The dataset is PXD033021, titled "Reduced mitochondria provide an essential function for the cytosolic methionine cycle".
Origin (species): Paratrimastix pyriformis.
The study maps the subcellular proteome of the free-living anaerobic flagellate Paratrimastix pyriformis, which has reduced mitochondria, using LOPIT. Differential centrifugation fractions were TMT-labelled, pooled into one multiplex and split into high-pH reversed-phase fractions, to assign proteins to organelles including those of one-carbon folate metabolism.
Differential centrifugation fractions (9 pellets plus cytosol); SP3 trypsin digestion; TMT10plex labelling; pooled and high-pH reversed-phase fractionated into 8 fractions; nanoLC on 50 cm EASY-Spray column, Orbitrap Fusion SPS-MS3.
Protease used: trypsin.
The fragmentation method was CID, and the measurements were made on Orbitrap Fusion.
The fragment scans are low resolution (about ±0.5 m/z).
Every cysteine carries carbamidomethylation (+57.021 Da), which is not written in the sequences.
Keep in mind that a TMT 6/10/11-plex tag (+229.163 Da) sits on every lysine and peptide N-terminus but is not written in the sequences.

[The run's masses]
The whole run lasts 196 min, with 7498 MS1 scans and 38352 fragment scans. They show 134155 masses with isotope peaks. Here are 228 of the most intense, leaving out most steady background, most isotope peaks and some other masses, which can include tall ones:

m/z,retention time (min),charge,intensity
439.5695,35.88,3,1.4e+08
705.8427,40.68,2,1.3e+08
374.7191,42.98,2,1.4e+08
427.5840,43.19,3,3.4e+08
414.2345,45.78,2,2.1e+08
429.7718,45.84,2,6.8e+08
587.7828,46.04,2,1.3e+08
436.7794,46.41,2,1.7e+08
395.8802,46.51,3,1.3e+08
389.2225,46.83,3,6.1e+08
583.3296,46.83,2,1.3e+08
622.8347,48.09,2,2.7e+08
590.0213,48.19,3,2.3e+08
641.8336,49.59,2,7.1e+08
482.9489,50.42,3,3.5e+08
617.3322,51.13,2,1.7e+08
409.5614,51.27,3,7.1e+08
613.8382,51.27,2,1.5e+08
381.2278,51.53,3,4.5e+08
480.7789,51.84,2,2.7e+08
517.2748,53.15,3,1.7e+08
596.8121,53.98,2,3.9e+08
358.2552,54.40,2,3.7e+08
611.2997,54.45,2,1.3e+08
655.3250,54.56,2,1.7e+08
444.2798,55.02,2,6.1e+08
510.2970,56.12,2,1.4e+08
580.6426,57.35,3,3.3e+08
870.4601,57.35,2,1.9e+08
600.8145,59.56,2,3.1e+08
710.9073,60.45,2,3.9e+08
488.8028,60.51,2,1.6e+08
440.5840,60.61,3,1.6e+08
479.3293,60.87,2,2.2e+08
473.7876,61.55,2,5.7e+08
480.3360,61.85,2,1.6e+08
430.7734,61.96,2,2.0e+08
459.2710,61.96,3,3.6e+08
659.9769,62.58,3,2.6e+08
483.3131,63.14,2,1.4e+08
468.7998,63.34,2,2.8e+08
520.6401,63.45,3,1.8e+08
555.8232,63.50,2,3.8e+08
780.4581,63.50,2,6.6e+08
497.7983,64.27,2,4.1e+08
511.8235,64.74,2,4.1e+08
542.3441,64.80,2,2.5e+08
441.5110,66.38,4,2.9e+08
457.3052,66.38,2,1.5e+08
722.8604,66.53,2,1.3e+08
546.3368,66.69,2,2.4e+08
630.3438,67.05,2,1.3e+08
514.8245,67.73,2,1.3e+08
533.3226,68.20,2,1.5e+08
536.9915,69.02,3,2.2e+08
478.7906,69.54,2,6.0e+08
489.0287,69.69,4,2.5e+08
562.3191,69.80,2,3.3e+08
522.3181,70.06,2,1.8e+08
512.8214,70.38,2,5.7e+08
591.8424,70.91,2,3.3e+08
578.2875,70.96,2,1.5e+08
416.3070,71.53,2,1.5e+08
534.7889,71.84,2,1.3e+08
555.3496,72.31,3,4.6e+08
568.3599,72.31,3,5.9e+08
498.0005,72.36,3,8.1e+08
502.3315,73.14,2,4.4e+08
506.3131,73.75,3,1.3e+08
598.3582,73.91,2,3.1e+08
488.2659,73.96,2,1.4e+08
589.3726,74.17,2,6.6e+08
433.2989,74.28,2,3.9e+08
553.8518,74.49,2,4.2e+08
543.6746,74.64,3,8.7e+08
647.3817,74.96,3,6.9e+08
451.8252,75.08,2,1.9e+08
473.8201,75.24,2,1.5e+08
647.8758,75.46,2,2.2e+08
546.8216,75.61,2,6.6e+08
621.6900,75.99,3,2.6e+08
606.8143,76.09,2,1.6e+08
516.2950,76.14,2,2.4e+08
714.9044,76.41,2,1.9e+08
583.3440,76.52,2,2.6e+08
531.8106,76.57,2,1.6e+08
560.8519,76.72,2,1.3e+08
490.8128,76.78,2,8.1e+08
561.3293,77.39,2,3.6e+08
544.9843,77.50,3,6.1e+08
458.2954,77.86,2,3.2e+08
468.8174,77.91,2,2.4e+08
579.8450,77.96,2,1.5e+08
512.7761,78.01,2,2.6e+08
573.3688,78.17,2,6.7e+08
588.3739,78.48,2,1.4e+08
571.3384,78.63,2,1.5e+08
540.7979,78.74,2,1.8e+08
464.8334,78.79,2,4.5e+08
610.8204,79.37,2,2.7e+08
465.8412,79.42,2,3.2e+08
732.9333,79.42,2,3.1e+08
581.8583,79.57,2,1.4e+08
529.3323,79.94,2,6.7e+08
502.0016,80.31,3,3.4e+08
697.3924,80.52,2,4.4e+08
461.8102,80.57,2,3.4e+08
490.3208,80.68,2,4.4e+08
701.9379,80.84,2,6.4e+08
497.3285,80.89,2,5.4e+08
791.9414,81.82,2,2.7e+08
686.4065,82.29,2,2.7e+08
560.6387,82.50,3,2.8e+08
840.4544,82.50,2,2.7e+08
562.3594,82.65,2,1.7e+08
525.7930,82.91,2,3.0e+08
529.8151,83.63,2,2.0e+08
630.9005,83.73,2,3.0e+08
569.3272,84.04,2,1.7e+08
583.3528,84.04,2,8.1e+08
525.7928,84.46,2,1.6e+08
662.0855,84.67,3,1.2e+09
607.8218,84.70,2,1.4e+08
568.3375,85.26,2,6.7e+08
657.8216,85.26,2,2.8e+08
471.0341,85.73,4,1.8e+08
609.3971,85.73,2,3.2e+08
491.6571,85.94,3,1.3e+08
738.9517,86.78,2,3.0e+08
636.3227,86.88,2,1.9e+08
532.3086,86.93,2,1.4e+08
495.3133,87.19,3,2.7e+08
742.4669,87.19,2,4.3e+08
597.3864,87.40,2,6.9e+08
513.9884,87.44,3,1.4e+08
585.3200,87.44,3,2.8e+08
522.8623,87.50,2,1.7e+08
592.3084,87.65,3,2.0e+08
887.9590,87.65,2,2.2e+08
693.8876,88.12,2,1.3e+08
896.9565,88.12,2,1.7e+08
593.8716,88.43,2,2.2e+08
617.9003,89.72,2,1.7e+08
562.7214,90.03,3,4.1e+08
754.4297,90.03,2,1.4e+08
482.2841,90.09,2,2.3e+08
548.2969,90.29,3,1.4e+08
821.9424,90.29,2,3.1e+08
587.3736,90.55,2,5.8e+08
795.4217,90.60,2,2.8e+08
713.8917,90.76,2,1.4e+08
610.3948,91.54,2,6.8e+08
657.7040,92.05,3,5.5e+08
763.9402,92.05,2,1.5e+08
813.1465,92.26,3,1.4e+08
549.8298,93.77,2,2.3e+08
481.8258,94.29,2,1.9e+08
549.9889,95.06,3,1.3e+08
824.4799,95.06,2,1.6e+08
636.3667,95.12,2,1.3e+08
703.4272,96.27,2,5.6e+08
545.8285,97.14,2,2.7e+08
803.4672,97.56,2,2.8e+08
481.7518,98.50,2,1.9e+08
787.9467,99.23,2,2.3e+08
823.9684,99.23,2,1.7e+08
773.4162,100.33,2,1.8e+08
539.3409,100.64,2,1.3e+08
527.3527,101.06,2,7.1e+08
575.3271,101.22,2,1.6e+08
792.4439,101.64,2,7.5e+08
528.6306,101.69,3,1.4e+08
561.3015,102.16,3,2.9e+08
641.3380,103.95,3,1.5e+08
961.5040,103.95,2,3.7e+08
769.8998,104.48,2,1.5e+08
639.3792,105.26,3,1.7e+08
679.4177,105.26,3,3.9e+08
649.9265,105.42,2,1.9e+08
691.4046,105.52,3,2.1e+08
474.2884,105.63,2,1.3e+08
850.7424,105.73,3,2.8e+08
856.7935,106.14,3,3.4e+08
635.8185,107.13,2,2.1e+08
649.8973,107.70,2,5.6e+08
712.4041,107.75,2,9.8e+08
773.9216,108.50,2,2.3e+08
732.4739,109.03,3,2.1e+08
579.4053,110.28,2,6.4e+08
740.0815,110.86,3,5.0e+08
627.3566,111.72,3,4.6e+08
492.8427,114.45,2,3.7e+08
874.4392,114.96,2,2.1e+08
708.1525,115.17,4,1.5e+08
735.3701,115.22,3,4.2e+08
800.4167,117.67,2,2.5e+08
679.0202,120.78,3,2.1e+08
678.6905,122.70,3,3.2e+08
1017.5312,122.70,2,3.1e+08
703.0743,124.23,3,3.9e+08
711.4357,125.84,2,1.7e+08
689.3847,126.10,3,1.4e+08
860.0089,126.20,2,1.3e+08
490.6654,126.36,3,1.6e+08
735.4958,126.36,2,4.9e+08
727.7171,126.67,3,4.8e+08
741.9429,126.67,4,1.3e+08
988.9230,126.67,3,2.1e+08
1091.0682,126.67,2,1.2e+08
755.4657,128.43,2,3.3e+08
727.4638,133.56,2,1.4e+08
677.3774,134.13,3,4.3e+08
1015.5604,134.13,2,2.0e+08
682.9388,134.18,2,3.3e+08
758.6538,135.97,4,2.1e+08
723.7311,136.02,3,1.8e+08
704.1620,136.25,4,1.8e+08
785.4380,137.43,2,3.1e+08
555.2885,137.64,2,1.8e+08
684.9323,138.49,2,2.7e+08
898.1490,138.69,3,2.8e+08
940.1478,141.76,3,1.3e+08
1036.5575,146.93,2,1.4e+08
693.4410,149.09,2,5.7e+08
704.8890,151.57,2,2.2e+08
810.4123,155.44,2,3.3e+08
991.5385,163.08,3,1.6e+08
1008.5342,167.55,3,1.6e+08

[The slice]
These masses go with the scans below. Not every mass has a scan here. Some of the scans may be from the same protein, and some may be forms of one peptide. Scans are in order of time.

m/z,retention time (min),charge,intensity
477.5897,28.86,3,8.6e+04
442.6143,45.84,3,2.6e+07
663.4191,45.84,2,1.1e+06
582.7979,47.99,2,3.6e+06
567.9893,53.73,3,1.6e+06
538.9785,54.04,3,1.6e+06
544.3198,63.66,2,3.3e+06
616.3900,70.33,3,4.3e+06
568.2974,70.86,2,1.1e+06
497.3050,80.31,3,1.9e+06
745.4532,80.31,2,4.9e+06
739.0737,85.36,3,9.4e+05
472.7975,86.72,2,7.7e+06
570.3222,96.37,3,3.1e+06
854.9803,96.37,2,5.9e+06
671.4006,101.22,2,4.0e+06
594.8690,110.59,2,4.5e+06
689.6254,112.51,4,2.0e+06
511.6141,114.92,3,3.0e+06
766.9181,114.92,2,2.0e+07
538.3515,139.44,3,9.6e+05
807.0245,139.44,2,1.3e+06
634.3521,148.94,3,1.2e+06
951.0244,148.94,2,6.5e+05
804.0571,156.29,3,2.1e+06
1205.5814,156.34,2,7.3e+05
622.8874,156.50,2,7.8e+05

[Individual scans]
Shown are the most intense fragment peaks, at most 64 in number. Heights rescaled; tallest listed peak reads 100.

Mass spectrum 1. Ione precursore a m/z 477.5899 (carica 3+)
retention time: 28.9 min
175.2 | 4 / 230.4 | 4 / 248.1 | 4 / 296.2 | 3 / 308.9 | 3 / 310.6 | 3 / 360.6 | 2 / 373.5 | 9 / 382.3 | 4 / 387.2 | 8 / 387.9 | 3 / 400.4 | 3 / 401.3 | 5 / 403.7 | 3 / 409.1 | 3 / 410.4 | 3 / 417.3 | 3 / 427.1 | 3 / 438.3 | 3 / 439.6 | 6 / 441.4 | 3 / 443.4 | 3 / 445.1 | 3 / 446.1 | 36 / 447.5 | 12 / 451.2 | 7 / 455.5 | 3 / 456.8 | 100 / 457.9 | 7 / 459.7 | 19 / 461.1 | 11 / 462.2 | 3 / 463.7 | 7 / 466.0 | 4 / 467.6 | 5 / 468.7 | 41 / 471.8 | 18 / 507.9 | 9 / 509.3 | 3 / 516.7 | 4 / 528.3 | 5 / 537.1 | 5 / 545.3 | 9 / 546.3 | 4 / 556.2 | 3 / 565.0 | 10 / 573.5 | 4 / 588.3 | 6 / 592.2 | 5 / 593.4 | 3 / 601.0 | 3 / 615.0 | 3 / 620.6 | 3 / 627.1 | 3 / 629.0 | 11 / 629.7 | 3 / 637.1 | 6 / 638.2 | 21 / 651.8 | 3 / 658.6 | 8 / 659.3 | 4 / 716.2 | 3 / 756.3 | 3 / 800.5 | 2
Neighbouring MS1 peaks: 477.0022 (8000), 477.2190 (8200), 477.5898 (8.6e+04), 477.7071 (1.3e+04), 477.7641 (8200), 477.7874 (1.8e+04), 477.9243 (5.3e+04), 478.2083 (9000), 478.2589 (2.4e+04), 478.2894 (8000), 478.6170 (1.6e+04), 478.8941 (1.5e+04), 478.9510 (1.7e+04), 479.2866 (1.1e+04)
Annotated peaks: 471.8: prec-H2O+++, 629.0: b(8)++, 565.0: b(7)++, 507.9: b(6)++, 545.3: y(4), 175.2: y(1), 546.3: y(4) iso1, 417.3: y(3)
Putative IDs:
- EREEIQNQR - 98%

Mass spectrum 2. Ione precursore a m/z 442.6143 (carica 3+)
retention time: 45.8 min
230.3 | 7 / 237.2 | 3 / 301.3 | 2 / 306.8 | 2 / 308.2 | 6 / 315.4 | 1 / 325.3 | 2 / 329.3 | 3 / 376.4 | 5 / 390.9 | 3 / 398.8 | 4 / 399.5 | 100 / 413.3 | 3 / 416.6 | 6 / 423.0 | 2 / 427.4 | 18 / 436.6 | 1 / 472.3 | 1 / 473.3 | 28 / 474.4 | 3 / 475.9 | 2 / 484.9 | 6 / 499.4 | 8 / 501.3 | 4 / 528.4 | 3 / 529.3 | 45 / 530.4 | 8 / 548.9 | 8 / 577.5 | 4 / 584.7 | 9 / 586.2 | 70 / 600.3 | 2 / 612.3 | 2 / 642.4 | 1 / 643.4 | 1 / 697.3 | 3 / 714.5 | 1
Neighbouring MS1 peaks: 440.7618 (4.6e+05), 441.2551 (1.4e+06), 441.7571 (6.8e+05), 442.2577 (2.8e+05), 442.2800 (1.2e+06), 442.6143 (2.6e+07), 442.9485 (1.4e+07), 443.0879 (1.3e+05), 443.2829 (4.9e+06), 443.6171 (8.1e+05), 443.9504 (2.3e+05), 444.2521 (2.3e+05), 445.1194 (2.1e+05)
Annotated peaks: 399.5: y(5)++, 529.3: b(3), 473.3: y(2), 427.4: b(6)++, 499.4: y(7)++, 530.4: b(3) iso1, 376.4: y(1), 501.3: a(3), 474.4: y(2) iso1, 329.3: b(1), 237.2: y(2)++, 697.3: b(5), 301.3: a(1)
Putative IDs:
- VAEPARPK - 98%

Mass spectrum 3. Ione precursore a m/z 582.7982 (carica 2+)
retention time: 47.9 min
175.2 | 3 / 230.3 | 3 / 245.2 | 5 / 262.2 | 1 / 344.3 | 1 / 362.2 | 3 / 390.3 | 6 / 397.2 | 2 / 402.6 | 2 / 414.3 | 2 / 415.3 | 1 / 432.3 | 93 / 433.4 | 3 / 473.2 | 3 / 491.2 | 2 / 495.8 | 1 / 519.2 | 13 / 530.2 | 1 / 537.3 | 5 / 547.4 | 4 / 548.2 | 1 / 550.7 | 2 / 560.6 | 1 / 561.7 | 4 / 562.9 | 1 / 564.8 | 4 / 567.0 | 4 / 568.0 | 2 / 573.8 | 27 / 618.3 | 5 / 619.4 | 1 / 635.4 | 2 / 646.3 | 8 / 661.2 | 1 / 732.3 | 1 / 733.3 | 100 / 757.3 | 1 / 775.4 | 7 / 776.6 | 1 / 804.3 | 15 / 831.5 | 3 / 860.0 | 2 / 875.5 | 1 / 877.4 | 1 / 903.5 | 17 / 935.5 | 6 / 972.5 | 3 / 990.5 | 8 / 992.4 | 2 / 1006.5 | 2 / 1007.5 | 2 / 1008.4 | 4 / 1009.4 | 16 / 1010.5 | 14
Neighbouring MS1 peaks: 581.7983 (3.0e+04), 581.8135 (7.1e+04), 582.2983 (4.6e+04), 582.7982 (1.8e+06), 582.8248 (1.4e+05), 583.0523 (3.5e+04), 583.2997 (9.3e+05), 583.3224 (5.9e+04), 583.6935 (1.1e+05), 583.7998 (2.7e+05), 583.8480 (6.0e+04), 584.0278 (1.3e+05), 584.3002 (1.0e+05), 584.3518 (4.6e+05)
Annotated peaks: 733.3: b(4), 432.3: y(4), 573.8: prec-H2O++, 903.5: b(6), 804.3: b(5), 519.2: b(2), 990.5: b(7), 646.3: y(6), 775.4: y(7), 390.3: b(1), 245.2: y(2)-NH3, 618.3: b(3), 547.4: y(5), 972.5: b(7)-H2O, 175.2: y(1), 362.2: a(1), 433.4: y(4) iso1, 414.3: y(4)-H2O, 262.2: y(2), 619.4: b(3) iso1, 548.2: y(5) iso1, 776.6: y(7) iso1
Putative IDs:
- CEVDAVSR - 99%

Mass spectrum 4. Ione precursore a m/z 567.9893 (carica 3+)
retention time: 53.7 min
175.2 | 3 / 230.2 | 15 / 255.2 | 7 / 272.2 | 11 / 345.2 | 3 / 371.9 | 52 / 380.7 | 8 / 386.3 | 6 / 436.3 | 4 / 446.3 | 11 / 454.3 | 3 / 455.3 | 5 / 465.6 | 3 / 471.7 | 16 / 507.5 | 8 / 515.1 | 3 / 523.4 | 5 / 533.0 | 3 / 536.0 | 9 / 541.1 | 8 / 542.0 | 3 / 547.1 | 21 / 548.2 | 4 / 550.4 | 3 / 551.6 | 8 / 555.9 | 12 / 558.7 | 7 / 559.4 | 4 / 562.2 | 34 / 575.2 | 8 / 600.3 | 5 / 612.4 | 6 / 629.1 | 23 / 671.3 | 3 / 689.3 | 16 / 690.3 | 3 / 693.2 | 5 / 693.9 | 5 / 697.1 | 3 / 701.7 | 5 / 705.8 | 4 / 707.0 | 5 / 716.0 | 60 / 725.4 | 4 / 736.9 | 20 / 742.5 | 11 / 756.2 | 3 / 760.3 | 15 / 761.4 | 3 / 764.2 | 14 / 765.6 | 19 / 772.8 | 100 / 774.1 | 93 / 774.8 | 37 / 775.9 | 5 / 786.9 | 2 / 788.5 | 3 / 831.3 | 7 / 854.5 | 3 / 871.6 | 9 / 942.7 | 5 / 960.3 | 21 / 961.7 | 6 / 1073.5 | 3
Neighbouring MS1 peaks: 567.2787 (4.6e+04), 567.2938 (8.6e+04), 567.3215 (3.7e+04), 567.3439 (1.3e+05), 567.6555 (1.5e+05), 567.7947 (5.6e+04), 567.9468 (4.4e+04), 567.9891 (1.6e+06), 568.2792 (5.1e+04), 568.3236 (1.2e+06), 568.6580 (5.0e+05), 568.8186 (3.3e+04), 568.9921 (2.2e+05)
Annotated peaks: 716.0: b(9)++, 371.9: b(5)-H2O++ or y(4)++, 562.2: prec-H2O+++, 629.1: y(9)++, 547.1: a(3), 960.3: b(7), 689.3: b(4), 471.7: y(6)++ or b(7)-H2O++, 760.3: b(5), 764.2: b(10)++, 272.2: y(2), 446.3: b(2), 742.5: y(4), 871.6: y(5), 507.5: y(7)++, 380.7: b(5)++, 575.2: b(3), 831.3: b(6), 255.2: y(2)-NH3, 612.4: y(3)-NH3, 942.7: y(6), 436.3: y(5)++, 671.3: b(4)-H2O, 1073.5: b(8), 761.4: b(5) iso1, 175.2: y(1), 690.3: b(4) iso1
Putative IDs:
- SEENAAEIKPR - 99%

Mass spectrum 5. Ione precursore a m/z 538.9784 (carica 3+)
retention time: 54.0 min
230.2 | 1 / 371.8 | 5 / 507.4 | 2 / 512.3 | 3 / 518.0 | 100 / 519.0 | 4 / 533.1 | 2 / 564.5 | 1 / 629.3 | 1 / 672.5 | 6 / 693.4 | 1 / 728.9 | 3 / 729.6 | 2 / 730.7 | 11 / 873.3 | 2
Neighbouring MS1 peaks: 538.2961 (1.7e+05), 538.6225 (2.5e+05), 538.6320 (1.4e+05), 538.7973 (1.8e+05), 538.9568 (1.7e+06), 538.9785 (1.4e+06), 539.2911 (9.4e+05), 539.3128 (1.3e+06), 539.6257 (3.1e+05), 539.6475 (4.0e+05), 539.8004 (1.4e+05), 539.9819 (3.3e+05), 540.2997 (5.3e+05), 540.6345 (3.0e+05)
Relative to scan 4, the neutral mass is about 87.03 Da lighter. Shared peaks include that scan's y(7)++. Moved by the same mass, divided by the ion's charge: scan 4's b(7) to 873.3 (b(6) here), b(9)++ to 672.5 (b(8)++ here).
Annotated peaks: 672.5: b(8)++, 371.8: y(4)++, 873.3: b(6), 507.4: y(7)++
Putative IDs:
- EENAAEIKPR - 90%

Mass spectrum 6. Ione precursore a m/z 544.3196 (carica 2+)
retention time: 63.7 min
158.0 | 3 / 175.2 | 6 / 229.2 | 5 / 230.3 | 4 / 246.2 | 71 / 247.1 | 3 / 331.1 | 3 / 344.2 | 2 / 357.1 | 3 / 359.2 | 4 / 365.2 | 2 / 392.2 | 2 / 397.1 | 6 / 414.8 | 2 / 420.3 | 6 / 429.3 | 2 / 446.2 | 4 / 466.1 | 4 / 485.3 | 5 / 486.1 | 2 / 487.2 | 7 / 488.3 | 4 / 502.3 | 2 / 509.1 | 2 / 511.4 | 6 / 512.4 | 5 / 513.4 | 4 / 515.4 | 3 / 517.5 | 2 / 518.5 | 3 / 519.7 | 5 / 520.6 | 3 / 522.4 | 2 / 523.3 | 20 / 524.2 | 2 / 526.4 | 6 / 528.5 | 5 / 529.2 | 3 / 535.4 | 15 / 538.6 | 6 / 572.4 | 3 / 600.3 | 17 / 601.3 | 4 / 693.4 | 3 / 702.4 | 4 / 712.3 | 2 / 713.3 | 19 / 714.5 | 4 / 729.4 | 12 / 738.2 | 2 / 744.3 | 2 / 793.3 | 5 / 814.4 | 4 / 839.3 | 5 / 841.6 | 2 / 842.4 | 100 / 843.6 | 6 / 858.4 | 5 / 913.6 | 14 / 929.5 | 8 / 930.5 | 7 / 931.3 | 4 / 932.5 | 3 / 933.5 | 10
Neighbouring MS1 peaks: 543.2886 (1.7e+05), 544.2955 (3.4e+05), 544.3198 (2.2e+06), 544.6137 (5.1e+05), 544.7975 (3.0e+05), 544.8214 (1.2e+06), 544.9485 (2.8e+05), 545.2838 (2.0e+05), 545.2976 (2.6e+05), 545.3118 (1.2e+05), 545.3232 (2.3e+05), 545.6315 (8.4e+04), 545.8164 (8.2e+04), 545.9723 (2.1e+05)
Annotated peaks: 842.4: b(5), 246.2: y(2), 713.3: b(4), 600.3: b(3), 535.4: prec-H2O++, 913.6: b(6), 729.4: y(6), 487.2: b(2), 175.2: y(1), 843.6: b(5) iso1, 229.2: y(2)-NH3, 359.2: b(1), 714.5: b(4) iso1, 357.1: y(3)-H2O, 572.4: a(3), 331.1: a(1)
Putative IDs:
- EQILEAR - 85%

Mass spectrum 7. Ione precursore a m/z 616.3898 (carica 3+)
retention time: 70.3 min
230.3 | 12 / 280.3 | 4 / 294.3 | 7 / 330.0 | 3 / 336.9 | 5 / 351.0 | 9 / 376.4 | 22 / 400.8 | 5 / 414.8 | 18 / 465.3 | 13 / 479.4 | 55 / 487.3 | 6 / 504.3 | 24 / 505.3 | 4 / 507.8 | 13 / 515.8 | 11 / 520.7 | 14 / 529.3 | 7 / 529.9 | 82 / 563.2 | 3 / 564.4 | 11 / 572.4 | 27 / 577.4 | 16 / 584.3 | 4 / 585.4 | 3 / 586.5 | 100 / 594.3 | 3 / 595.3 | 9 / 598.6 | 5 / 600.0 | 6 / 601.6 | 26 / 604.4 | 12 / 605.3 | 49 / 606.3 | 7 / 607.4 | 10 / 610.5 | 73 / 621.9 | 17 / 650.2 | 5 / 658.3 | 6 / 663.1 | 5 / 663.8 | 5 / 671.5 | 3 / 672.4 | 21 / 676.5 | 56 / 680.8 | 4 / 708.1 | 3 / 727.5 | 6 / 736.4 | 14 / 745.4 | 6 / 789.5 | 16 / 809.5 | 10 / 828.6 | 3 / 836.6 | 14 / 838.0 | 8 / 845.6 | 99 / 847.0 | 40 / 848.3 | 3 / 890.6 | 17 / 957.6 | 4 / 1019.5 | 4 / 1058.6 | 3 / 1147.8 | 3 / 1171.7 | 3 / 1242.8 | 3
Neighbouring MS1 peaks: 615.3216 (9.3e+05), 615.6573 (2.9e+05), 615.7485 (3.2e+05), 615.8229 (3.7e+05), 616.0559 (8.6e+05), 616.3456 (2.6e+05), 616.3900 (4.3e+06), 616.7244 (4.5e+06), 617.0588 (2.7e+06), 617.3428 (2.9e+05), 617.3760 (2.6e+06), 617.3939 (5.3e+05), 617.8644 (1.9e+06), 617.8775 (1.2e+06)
Annotated peaks: 586.5: b(6)++, 529.9: b(5)++, 610.5: prec-H2O+++, 676.5: y(4), 479.4: b(4)++, 605.3: y(3), 504.3: y(2), 376.4: y(1), 672.4: b(8)++ or a(2), 414.8: b(3)++, 890.6: y(6), 621.9: b(7)++ or y(9)-H2O++, 577.4: b(6)-H2O++, 789.5: y(5), 736.4: b(9)++, 351.0: b(2)++, 606.3: y(3) iso1, 487.3: y(2)-NH3, 505.3: y(2) iso1, 1019.5: y(7), 957.6: b(4), 1171.7: b(6), 828.6: b(3), 1147.8: y(8), 1058.6: b(5), 1242.8: b(7)
Putative IDs:
- KIQETLATQK - 99%

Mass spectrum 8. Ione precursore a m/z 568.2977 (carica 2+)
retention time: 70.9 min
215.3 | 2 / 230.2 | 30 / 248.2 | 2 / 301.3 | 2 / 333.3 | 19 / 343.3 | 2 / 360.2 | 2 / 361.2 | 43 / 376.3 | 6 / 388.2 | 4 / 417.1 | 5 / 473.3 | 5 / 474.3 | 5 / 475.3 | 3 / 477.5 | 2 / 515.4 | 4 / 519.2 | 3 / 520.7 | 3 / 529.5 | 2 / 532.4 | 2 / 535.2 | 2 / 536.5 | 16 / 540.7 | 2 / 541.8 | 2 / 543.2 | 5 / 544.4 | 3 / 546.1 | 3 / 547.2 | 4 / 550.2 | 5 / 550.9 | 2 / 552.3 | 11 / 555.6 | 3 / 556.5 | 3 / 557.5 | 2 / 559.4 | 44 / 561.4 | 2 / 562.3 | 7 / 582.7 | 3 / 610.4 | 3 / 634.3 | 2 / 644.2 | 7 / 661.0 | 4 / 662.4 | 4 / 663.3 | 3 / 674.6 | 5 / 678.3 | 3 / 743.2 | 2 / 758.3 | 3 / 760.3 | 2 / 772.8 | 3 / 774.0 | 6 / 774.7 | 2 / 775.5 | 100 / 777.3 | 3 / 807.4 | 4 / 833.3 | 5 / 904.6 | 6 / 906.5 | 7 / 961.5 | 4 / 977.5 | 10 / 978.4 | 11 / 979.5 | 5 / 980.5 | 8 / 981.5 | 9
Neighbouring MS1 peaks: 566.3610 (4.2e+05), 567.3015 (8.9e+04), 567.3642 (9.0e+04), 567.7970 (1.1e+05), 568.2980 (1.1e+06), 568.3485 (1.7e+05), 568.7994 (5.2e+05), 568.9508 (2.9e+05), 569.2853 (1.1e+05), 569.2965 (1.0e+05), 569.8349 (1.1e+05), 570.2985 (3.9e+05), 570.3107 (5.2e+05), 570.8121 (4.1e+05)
Annotated peaks: 775.5: y(8), 559.4: prec-H2O++, 361.2: b(1), 333.3: a(1), 904.6: b(7), 662.4: b(4), 961.5: b(8), 515.4: b(3), 678.3: y(7), 360.2: y(4)
Putative IDs:
- MPGFNGAGR - 99%

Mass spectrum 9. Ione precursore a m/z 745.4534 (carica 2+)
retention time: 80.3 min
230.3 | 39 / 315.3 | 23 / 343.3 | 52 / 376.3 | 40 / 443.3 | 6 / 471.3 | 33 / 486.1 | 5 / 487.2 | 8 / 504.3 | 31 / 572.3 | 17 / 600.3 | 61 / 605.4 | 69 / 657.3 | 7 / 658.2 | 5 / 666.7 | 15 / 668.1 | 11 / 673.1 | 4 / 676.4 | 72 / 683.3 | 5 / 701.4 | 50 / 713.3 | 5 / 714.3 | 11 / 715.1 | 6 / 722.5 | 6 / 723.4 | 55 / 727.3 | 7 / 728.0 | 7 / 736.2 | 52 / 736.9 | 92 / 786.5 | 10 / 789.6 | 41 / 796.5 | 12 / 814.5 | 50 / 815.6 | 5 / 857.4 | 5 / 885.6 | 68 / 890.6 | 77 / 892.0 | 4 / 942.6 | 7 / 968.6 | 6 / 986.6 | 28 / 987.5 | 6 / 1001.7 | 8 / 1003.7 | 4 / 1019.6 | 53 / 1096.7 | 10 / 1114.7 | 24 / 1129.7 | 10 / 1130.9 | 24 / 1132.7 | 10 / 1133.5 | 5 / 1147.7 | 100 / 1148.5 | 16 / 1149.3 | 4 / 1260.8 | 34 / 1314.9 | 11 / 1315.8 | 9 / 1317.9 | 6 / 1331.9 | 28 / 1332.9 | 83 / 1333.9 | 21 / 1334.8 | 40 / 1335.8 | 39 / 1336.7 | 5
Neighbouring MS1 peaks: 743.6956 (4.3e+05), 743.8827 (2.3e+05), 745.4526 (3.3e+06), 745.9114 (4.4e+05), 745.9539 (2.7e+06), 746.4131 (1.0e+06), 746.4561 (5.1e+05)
Compared with scan 7, this peptide measures about 357.26 Da lighter. The peaks in common include scan 7's y(1), y(2), y(3), y(4), y(5), y(6), y(7) and y(8). Moved by the same mass: that scan's b(3) to 471.3 (b(2) here), b(4) to 600.3 (b(3) here), b(5) to 701.4 (b(4) here), b(6) to 814.5 (b(5) here), b(7) to 885.6 (b(6) here).
Annotated peaks: 1147.7: y(8), 890.6: y(6), 676.4: y(4), 605.4: y(3), 885.6: b(6), 600.3: b(3), 1019.6: y(7), 736.2: prec-H2O++, 343.3: b(1), 701.4: b(4), 814.5: b(5), 789.6: y(5), 376.3: y(1), 471.3: b(2), 504.3: y(2), 986.6: b(7), 1114.7: b(8), 315.3: a(1), 572.3: a(3), 1148.5: y(8) iso1, 796.5: b(5)-H2O, 1129.7: y(8)-H2O, 1096.7: b(8)-H2O, 786.5: a(5), 1001.7: y(7)-H2O, 987.5: b(7) iso1, 443.3: a(2), 968.6: b(7)-H2O, 815.6: b(5) iso1, 683.3: b(4)-H2O
Putative IDs:
- IQETLATQK - 99%

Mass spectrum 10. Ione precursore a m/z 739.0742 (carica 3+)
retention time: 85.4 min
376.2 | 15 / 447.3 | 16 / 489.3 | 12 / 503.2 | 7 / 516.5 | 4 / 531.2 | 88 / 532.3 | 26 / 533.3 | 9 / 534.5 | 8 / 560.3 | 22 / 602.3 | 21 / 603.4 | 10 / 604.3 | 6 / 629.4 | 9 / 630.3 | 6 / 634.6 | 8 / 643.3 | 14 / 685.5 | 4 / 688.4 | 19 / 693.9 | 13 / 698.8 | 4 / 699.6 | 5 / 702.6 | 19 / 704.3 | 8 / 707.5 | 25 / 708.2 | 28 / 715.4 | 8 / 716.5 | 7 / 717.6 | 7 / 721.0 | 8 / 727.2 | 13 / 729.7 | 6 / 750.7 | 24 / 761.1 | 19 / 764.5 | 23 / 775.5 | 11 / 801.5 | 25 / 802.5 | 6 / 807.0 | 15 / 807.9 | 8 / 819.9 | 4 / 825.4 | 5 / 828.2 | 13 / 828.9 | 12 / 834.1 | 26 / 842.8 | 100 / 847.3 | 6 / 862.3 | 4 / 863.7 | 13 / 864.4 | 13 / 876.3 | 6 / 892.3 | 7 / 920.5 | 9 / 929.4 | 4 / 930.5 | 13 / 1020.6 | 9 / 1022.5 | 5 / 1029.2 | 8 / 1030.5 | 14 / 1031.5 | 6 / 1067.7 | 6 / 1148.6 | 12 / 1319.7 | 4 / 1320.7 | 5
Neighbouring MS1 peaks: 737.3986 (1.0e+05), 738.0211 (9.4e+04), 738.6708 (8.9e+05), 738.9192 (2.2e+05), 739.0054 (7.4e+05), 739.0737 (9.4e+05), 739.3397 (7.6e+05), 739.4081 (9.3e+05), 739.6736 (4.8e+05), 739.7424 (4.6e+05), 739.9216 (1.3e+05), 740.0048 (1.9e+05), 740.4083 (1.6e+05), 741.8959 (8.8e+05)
Annotated peaks: 708.2: b(9)++, 801.5: y(5), 764.5: b(10)++ or b(4), 560.3: y(3), 688.4: y(4), 376.2: y(1), 643.3: b(8)++, 930.5: y(6), 864.4: a(5) or b(12)++, 489.3: y(2), 1148.6: b(7), 828.9: b(11)++, 1020.6: b(6), 920.5: b(13)++ or y(13)-H2O++, 534.5: y(7)++, 892.3: b(5), 1067.7: y(7), 802.5: y(5) iso1, 929.4: y(13)++, 698.8: b(9)-H2O++
Putative IDs:
- QFQMQQQHELQALK - 99%

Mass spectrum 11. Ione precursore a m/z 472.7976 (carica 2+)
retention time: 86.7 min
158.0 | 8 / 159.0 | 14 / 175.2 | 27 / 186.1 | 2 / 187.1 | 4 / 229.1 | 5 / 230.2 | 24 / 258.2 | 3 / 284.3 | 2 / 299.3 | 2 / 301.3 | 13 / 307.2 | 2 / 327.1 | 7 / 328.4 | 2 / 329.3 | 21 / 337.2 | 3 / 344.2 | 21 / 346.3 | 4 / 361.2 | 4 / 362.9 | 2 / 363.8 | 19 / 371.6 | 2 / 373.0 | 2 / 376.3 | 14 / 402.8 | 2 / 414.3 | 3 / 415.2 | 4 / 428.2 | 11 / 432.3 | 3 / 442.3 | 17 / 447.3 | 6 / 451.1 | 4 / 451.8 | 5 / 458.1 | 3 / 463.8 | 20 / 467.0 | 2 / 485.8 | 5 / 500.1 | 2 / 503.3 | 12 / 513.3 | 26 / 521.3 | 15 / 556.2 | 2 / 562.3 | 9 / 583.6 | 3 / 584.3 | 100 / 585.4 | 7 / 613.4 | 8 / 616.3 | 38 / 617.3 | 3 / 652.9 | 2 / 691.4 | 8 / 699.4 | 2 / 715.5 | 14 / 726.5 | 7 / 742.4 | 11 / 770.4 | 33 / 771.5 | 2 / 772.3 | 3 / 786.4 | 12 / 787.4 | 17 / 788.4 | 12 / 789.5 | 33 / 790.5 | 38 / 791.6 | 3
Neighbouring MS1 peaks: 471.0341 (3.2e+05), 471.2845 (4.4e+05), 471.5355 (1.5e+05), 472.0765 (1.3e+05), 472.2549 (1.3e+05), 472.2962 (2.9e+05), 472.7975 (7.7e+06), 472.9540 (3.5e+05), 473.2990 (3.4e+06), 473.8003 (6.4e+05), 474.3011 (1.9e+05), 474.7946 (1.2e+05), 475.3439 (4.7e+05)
Annotated peaks: -
Putative IDs: no confident match

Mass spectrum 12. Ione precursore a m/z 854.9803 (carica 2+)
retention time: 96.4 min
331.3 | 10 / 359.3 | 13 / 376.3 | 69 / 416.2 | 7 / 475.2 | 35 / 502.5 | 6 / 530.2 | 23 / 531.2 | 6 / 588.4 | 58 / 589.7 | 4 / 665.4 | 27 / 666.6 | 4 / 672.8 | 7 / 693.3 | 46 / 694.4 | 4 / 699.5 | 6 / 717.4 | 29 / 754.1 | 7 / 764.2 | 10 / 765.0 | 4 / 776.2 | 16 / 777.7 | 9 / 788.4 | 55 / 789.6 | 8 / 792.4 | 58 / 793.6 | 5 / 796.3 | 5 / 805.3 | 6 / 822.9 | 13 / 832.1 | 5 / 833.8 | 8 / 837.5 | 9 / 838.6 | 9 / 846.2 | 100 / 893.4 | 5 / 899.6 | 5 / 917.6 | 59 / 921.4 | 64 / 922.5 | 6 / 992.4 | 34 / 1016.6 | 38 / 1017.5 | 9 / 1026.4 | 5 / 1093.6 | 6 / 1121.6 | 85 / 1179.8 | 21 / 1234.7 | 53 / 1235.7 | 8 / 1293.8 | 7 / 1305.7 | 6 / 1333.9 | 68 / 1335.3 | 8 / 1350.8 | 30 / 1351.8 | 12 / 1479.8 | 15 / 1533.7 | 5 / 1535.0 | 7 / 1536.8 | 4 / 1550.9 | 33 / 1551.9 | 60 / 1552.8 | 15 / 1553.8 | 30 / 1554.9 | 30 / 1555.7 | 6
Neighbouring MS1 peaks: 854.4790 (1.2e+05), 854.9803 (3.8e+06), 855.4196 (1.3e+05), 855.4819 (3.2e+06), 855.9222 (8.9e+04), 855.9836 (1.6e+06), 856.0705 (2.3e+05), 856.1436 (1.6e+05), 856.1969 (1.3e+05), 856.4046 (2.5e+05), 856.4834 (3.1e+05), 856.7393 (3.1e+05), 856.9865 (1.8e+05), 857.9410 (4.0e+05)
Annotated peaks: 846.2: prec-H2O++, 1121.6: b(8), 376.3: y(1), 1333.9: b(10), 921.4: b(6), 917.6: y(6), 588.4: y(3), 792.4: b(5), 788.4: y(5), 1234.7: b(9), 693.3: b(4), 1016.6: y(7), 475.2: y(2), 992.4: b(7), 1350.8: y(10), 717.4: y(4), 665.4: a(4), 530.2: b(3), 1179.8: y(8), 359.3: b(1) or y(1)-NH3, 1351.8: y(10) iso1, 331.3: a(1), 1017.5: y(7) iso1, 1235.7: b(9) iso1, 1293.8: y(9), 416.2: b(2), 1093.6: a(8), 1305.7: a(10), 699.5: y(4)-H2O, 531.2: b(3) iso1, 922.5: b(6) iso1, 899.6: y(6)-H2O, 893.4: a(6), 694.4: b(4) iso1
Putative IDs:
- EGNYVEAELVK - 99%

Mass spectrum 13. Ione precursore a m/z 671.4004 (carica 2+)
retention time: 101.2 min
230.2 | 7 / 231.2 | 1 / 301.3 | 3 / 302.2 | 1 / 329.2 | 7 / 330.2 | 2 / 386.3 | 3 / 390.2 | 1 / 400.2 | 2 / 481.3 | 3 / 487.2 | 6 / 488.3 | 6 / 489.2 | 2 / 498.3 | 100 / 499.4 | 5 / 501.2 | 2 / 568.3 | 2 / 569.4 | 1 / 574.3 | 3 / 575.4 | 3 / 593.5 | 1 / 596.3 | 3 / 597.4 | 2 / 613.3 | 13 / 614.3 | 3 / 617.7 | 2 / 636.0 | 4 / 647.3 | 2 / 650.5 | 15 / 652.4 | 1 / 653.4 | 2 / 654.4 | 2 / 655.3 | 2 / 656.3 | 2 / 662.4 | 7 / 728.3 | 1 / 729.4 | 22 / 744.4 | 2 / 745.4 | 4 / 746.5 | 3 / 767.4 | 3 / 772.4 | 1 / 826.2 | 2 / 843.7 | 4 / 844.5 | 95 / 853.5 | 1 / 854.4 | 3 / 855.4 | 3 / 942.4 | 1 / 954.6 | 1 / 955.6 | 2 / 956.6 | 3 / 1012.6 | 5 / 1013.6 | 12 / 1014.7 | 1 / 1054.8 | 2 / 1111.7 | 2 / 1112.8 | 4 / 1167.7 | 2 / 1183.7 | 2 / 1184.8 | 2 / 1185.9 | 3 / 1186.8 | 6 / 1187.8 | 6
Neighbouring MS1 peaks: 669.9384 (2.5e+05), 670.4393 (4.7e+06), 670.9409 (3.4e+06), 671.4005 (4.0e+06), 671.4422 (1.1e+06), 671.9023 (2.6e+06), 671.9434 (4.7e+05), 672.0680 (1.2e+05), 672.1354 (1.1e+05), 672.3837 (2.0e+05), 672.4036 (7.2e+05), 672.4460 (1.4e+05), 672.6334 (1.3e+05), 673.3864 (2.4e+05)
Annotated peaks: 498.3: y(4), 844.5: b(6), 729.4: b(5), 613.3: y(5), 1013.6: y(9), 329.2: b(1), 662.4: prec-H2O++, 499.4: y(4) iso1, 301.3: a(1), 481.3: y(4)-NH3, 1167.7: b(9), 1014.7: y(9) iso1
Putative IDs:
- VATLDDPIIR - 99%

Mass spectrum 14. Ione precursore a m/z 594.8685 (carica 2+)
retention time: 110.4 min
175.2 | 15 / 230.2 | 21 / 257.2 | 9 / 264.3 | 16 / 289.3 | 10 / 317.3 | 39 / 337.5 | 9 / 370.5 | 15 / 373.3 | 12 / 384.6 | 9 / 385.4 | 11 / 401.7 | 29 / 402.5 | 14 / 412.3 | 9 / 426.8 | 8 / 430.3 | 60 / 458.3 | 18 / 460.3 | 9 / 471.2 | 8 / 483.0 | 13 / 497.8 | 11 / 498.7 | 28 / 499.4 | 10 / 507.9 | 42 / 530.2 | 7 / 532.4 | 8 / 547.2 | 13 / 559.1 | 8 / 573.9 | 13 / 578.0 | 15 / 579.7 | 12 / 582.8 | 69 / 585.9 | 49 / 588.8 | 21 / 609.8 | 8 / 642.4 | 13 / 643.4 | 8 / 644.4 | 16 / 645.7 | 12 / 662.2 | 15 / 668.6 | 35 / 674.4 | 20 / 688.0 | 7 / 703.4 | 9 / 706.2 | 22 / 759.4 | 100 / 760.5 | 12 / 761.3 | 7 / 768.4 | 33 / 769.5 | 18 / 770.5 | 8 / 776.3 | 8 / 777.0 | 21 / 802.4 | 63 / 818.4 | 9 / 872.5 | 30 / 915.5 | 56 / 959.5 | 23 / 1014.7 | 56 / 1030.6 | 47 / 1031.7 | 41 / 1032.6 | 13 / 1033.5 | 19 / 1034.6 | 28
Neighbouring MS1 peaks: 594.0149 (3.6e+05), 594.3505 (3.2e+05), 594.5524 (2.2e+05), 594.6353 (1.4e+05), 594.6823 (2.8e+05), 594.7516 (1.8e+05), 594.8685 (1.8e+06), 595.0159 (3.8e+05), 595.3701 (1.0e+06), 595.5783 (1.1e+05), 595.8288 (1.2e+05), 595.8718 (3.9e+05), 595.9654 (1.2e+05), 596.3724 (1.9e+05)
Annotated peaks: 759.4: y(6), 802.4: b(5), 430.3: b(2), 1014.7: b(7), 915.5: b(6), 585.9: prec-H2O++, 317.3: b(1), 872.5: y(7), 674.4: b(4), 662.2: y(5), 175.2: y(1), 760.5: y(6) iso1, 289.3: a(1), 412.3: b(2)-H2O
Putative IDs:
- SLPFQLVR - 95%

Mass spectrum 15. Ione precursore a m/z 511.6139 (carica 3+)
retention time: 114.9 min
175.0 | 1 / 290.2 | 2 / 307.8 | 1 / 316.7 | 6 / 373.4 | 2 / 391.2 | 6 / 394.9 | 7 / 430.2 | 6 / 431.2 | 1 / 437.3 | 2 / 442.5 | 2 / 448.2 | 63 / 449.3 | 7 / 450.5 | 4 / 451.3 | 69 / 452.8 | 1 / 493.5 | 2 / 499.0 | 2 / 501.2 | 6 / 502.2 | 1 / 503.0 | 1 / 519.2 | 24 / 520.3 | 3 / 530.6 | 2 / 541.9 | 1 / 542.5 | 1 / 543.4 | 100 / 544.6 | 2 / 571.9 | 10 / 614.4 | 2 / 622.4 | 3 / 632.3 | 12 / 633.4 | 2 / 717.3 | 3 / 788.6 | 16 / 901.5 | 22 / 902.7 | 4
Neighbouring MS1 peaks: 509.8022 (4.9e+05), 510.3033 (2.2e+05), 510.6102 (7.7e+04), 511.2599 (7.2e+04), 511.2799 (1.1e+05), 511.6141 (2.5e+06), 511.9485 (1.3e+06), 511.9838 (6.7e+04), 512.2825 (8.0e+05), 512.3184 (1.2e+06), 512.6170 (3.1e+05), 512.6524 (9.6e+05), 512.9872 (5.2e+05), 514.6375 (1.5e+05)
Annotated peaks: 543.4: b(8)++, 451.3: b(6)++, 448.2: y(4), 519.2: y(5), 901.5: b(6), 788.6: b(5), 632.3: y(6), 571.9: b(9)++, 449.3: y(4) iso1, 394.9: b(5)++, 430.2: y(4)-H2O, 501.2: y(5)-H2O, 391.2: y(3), 316.7: y(6)++, 902.7: b(6) iso1, 622.4: b(10)++, 520.3: y(5) iso1, 717.3: b(4), 633.4: y(6) iso1, 431.2: y(4)-H2O iso1, 502.2: y(5)-H2O iso1
Putative IDs:
- WTAEAILAGTDR - 99%

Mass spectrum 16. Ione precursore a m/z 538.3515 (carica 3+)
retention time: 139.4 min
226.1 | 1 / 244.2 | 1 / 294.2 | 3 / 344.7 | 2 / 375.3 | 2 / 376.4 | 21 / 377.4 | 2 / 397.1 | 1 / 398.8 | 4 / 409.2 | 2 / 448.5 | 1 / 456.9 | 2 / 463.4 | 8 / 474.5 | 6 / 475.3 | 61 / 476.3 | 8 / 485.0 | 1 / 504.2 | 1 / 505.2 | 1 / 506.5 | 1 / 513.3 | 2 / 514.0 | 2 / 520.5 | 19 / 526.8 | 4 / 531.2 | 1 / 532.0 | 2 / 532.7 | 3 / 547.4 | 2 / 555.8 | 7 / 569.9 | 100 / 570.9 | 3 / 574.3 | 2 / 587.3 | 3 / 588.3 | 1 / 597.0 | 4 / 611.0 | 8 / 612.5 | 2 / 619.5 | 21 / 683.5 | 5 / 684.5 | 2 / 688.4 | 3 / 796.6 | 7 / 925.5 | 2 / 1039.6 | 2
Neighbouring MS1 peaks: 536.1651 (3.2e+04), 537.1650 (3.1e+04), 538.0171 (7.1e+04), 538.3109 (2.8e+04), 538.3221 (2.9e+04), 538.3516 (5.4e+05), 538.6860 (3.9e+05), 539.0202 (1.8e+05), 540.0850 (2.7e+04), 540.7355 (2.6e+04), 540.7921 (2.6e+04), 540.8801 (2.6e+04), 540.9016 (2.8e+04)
Annotated peaks: 569.9: b(9)++, 475.3: y(2), 376.4: y(1), 619.5: b(10)++, 520.5: b(8)++, 463.4: b(7)++, 476.3: y(2) iso1, 796.6: b(6), 683.5: b(5), 398.8: b(6)++, 688.4: y(4), 532.7: prec-H2O+++, 925.5: b(7), 456.9: y(6)-H2O++, 684.5: b(5) iso1, 1039.6: b(8), 574.3: y(3), 377.4: y(1) iso1
Putative IDs:
- VILGALENVVK - 99%

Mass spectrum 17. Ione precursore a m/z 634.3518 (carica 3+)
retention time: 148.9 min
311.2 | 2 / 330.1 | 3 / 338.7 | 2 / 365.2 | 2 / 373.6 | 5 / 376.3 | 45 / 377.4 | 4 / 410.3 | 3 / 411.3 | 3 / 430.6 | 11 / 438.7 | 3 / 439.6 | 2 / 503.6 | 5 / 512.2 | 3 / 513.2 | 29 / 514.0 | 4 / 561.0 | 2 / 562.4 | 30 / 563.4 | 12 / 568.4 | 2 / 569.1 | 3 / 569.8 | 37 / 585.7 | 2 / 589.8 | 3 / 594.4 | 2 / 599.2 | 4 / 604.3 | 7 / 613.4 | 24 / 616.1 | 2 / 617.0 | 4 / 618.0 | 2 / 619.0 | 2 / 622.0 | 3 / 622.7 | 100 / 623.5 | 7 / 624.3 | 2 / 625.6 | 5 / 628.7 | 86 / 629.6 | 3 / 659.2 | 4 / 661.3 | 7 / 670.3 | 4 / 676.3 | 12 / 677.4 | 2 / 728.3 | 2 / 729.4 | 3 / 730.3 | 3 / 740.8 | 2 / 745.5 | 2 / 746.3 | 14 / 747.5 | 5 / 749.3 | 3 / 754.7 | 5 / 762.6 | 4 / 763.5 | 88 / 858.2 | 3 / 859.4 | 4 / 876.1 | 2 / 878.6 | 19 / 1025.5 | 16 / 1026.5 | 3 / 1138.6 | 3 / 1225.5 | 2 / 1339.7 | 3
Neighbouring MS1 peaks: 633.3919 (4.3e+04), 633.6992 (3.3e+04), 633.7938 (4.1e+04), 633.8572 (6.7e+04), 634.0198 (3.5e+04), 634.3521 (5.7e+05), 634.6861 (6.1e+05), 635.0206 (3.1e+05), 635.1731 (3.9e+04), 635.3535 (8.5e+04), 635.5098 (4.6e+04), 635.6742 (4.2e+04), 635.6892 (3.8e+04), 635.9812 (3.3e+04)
Annotated peaks: 763.5: y(4), 628.7: prec-H2O+++, 376.3: y(1), 569.8: b(8)++, 562.4: y(2), 513.2: b(7)++, 613.4: b(9)++, 878.6: b(6), 1025.5: b(7), 676.3: y(3), 430.6: b(6)-H2O++, 604.3: b(9)-H2O++, 377.4: y(1) iso1, 729.4: b(5)-H2O, 438.7: y(5)++, 1138.6: b(8), 1339.7: b(10), 1026.5: b(7) iso1, 338.7: y(3)++, 677.4: y(3) iso1, 745.5: y(4)-H2O
Putative IDs:
- YGLPSMFLSNWK - 99%

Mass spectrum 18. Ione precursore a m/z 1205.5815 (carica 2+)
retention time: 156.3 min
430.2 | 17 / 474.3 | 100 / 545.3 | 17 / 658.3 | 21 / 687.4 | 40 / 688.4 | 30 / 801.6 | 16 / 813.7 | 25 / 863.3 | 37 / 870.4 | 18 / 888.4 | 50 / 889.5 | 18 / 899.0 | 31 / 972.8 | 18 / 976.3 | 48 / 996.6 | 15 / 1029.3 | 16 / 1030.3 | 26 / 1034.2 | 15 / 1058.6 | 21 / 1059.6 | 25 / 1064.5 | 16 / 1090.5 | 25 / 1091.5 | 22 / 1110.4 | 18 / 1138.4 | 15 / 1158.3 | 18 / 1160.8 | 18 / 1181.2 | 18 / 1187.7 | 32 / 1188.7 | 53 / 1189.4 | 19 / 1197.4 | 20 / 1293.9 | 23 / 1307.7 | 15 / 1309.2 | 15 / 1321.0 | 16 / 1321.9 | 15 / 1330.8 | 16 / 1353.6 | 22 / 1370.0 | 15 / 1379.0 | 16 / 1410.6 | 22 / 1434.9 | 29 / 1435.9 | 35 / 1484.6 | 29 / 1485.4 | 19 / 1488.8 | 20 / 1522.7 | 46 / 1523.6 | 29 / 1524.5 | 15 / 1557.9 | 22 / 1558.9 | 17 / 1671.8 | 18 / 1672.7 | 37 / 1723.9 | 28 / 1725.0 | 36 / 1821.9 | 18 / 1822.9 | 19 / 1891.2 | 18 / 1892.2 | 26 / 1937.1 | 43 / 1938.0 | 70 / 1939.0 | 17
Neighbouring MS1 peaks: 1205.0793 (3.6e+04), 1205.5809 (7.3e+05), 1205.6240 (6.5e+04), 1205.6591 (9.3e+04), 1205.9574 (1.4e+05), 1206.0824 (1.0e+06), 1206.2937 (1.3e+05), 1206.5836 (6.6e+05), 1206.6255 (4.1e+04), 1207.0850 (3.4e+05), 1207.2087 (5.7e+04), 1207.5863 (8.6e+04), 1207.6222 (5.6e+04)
Annotated peaks: 474.3: y(3), 888.4: y(7), 976.3: b(6), 1522.7: b(11), 1937.1: b(15), 687.4: b(4), 1725.0: y(14) iso1, 1523.6: b(11) iso1, 1723.9: y(14), 1090.5: b(7), 1091.5: b(7) iso1, 1058.6: y(9), 1822.9: b(14) iso1, 870.4: y(7)-H2O, 889.5: y(7) iso1, 1821.9: b(14), 430.2: b(2), 801.6: y(6)
Putative IDs:
- AEQECENDFGISLVDLWR - 99%

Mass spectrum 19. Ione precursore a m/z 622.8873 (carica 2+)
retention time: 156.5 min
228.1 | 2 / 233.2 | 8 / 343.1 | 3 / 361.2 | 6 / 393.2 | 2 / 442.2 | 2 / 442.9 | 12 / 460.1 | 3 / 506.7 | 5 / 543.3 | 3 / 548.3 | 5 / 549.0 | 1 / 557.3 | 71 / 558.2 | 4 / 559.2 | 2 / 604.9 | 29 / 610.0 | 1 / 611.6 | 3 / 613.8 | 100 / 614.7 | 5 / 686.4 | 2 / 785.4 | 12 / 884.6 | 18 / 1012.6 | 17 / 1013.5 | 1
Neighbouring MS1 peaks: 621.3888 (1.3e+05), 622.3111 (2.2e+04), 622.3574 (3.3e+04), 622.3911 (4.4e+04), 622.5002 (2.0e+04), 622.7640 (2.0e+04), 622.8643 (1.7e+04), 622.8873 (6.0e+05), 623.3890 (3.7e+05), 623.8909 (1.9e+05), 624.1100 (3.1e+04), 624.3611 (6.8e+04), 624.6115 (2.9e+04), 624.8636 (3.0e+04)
Annotated peaks: 613.8: prec-H2O++, 557.3: b(3), 884.6: b(6), 1012.6: b(7), 785.4: b(5), 233.2: y(2), 361.2: y(3), 558.2: b(3) iso1, 460.1: y(4), 442.2: y(4)-H2O, 686.4: b(4), 1013.5: b(7) iso1
Putative IDs:
- IITEVVQTL - 99%

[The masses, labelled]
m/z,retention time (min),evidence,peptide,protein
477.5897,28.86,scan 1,EREEIQNQR,Transmembrane protein (A0ABQ8UPB5)
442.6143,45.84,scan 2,VAEPARPK,Eukaryotic translation initiation factor 3 subunit D (A0ABQ8U1R2)
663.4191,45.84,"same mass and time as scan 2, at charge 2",VAEPARPK,Eukaryotic translation initiation factor 3 subunit D (A0ABQ8U1R2)
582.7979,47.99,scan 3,CEVDAVSR,Eukaryotic translation initiation factor 3 subunit D (A0ABQ8U1R2)
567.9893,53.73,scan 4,SEENAAEIKPR,SWIB/MDM2 and DEK domain protein (A0ABQ8UNX2)
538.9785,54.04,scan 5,EENAAEIKPR,SWIB/MDM2 and DEK domain protein (A0ABQ8UNX2)
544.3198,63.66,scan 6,EQILEAR,EGF domain-specific O-linked N-acetylglucosamine transferase (A0ABQ8UQH9)
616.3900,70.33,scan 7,KIQETLATQK,Transmembrane protein (A0ABQ8UPB5)
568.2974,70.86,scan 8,MPGFNGAGR,EGF domain-specific O-linked N-acetylglucosamine transferase (A0ABQ8UQH9)
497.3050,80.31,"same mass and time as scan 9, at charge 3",IQETLATQK,Transmembrane protein (A0ABQ8UPB5)
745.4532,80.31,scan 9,IQETLATQK,Transmembrane protein (A0ABQ8UPB5)
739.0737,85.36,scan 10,QFQMQQQHELQALK,Transmembrane protein (A0ABQ8UPB5)
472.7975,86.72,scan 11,not assigned,-
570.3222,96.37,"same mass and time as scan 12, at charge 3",EGNYVEAELVK,Transmembrane protein (A0ABQ8UPB5)
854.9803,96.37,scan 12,EGNYVEAELVK,Transmembrane protein (A0ABQ8UPB5)
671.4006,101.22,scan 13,VATLDDPIIR,Eukaryotic translation initiation factor 3 subunit D (A0ABQ8U1R2)
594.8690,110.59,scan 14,SLPFQLVR,Carbohydrate-binding family 6 protein (A0ABQ8UME9)
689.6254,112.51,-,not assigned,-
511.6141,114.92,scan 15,WTAEAILAGTDR,Eukaryotic translation initiation factor 3 subunit D (A0ABQ8U1R2)
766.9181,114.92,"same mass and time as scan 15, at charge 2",WTAEAILAGTDR,Eukaryotic translation initiation factor 3 subunit D (A0ABQ8U1R2)
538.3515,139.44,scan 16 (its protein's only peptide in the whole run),VILGALENVVK,Importin subunit alpha-1a (A0ABQ8UM33) (rests on one peptide)
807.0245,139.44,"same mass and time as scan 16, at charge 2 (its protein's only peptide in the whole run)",VILGALENVVK,Importin subunit alpha-1a (A0ABQ8UM33) (rests on one peptide)
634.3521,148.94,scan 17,YGLPSMFLSNWK,Carbohydrate-binding family 6 protein (A0ABQ8UME9)
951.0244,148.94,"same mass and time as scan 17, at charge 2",YGLPSMFLSNWK,Carbohydrate-binding family 6 protein (A0ABQ8UME9)
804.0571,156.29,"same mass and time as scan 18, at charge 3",AEQECENDFGISLVDLWR,EGF domain-specific O-linked N-acetylglucosamine transferase (A0ABQ8UQH9)
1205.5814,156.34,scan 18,AEQECENDFGISLVDLWR,EGF domain-specific O-linked N-acetylglucosamine transferase (A0ABQ8UQH9)
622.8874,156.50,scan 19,IITEVVQTL,SWIB/MDM2 and DEK domain protein (A0ABQ8UNX2)

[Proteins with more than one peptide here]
- Scans 1, 7, 9, 10 and 12: 5 peptides of Transmembrane protein (PAPYR_2455, A0ABQ8UPB5). These scans cover residues 32-42, 138-147, 184-197 and 203-211 of its 352 residues.
- Scans 2, 3, 13 and 15: 4 peptides of Eukaryotic translation initiation factor 3 subunit D (PAPYR_12532, A0ABQ8U1R2). These scans cover residues 85-92, 220-229, 367-374 and 421-432 of its 531 residues.
- Scans 4, 5 and 19: 3 peptides of SWIB/MDM2 and DEK domain protein (PAPYR_3864, A0ABQ8UNX2). These scans cover residues 86-105 of its 299 residues.
- Scans 6, 8 and 18: 3 peptides of EGF domain-specific O-linked N-acetylglucosamine transferase (PAPYR_4197, A0ABQ8UQH9). These scans cover residues 32-38, 131-148 and 363-371 of its 601 residues.
- Scans 14 and 17: 2 peptides of Carbohydrate-binding family 6 protein (PAPYR_5416, A0ABQ8UME9). These scans cover residues 22-33 and 115-122 of its 839 residues.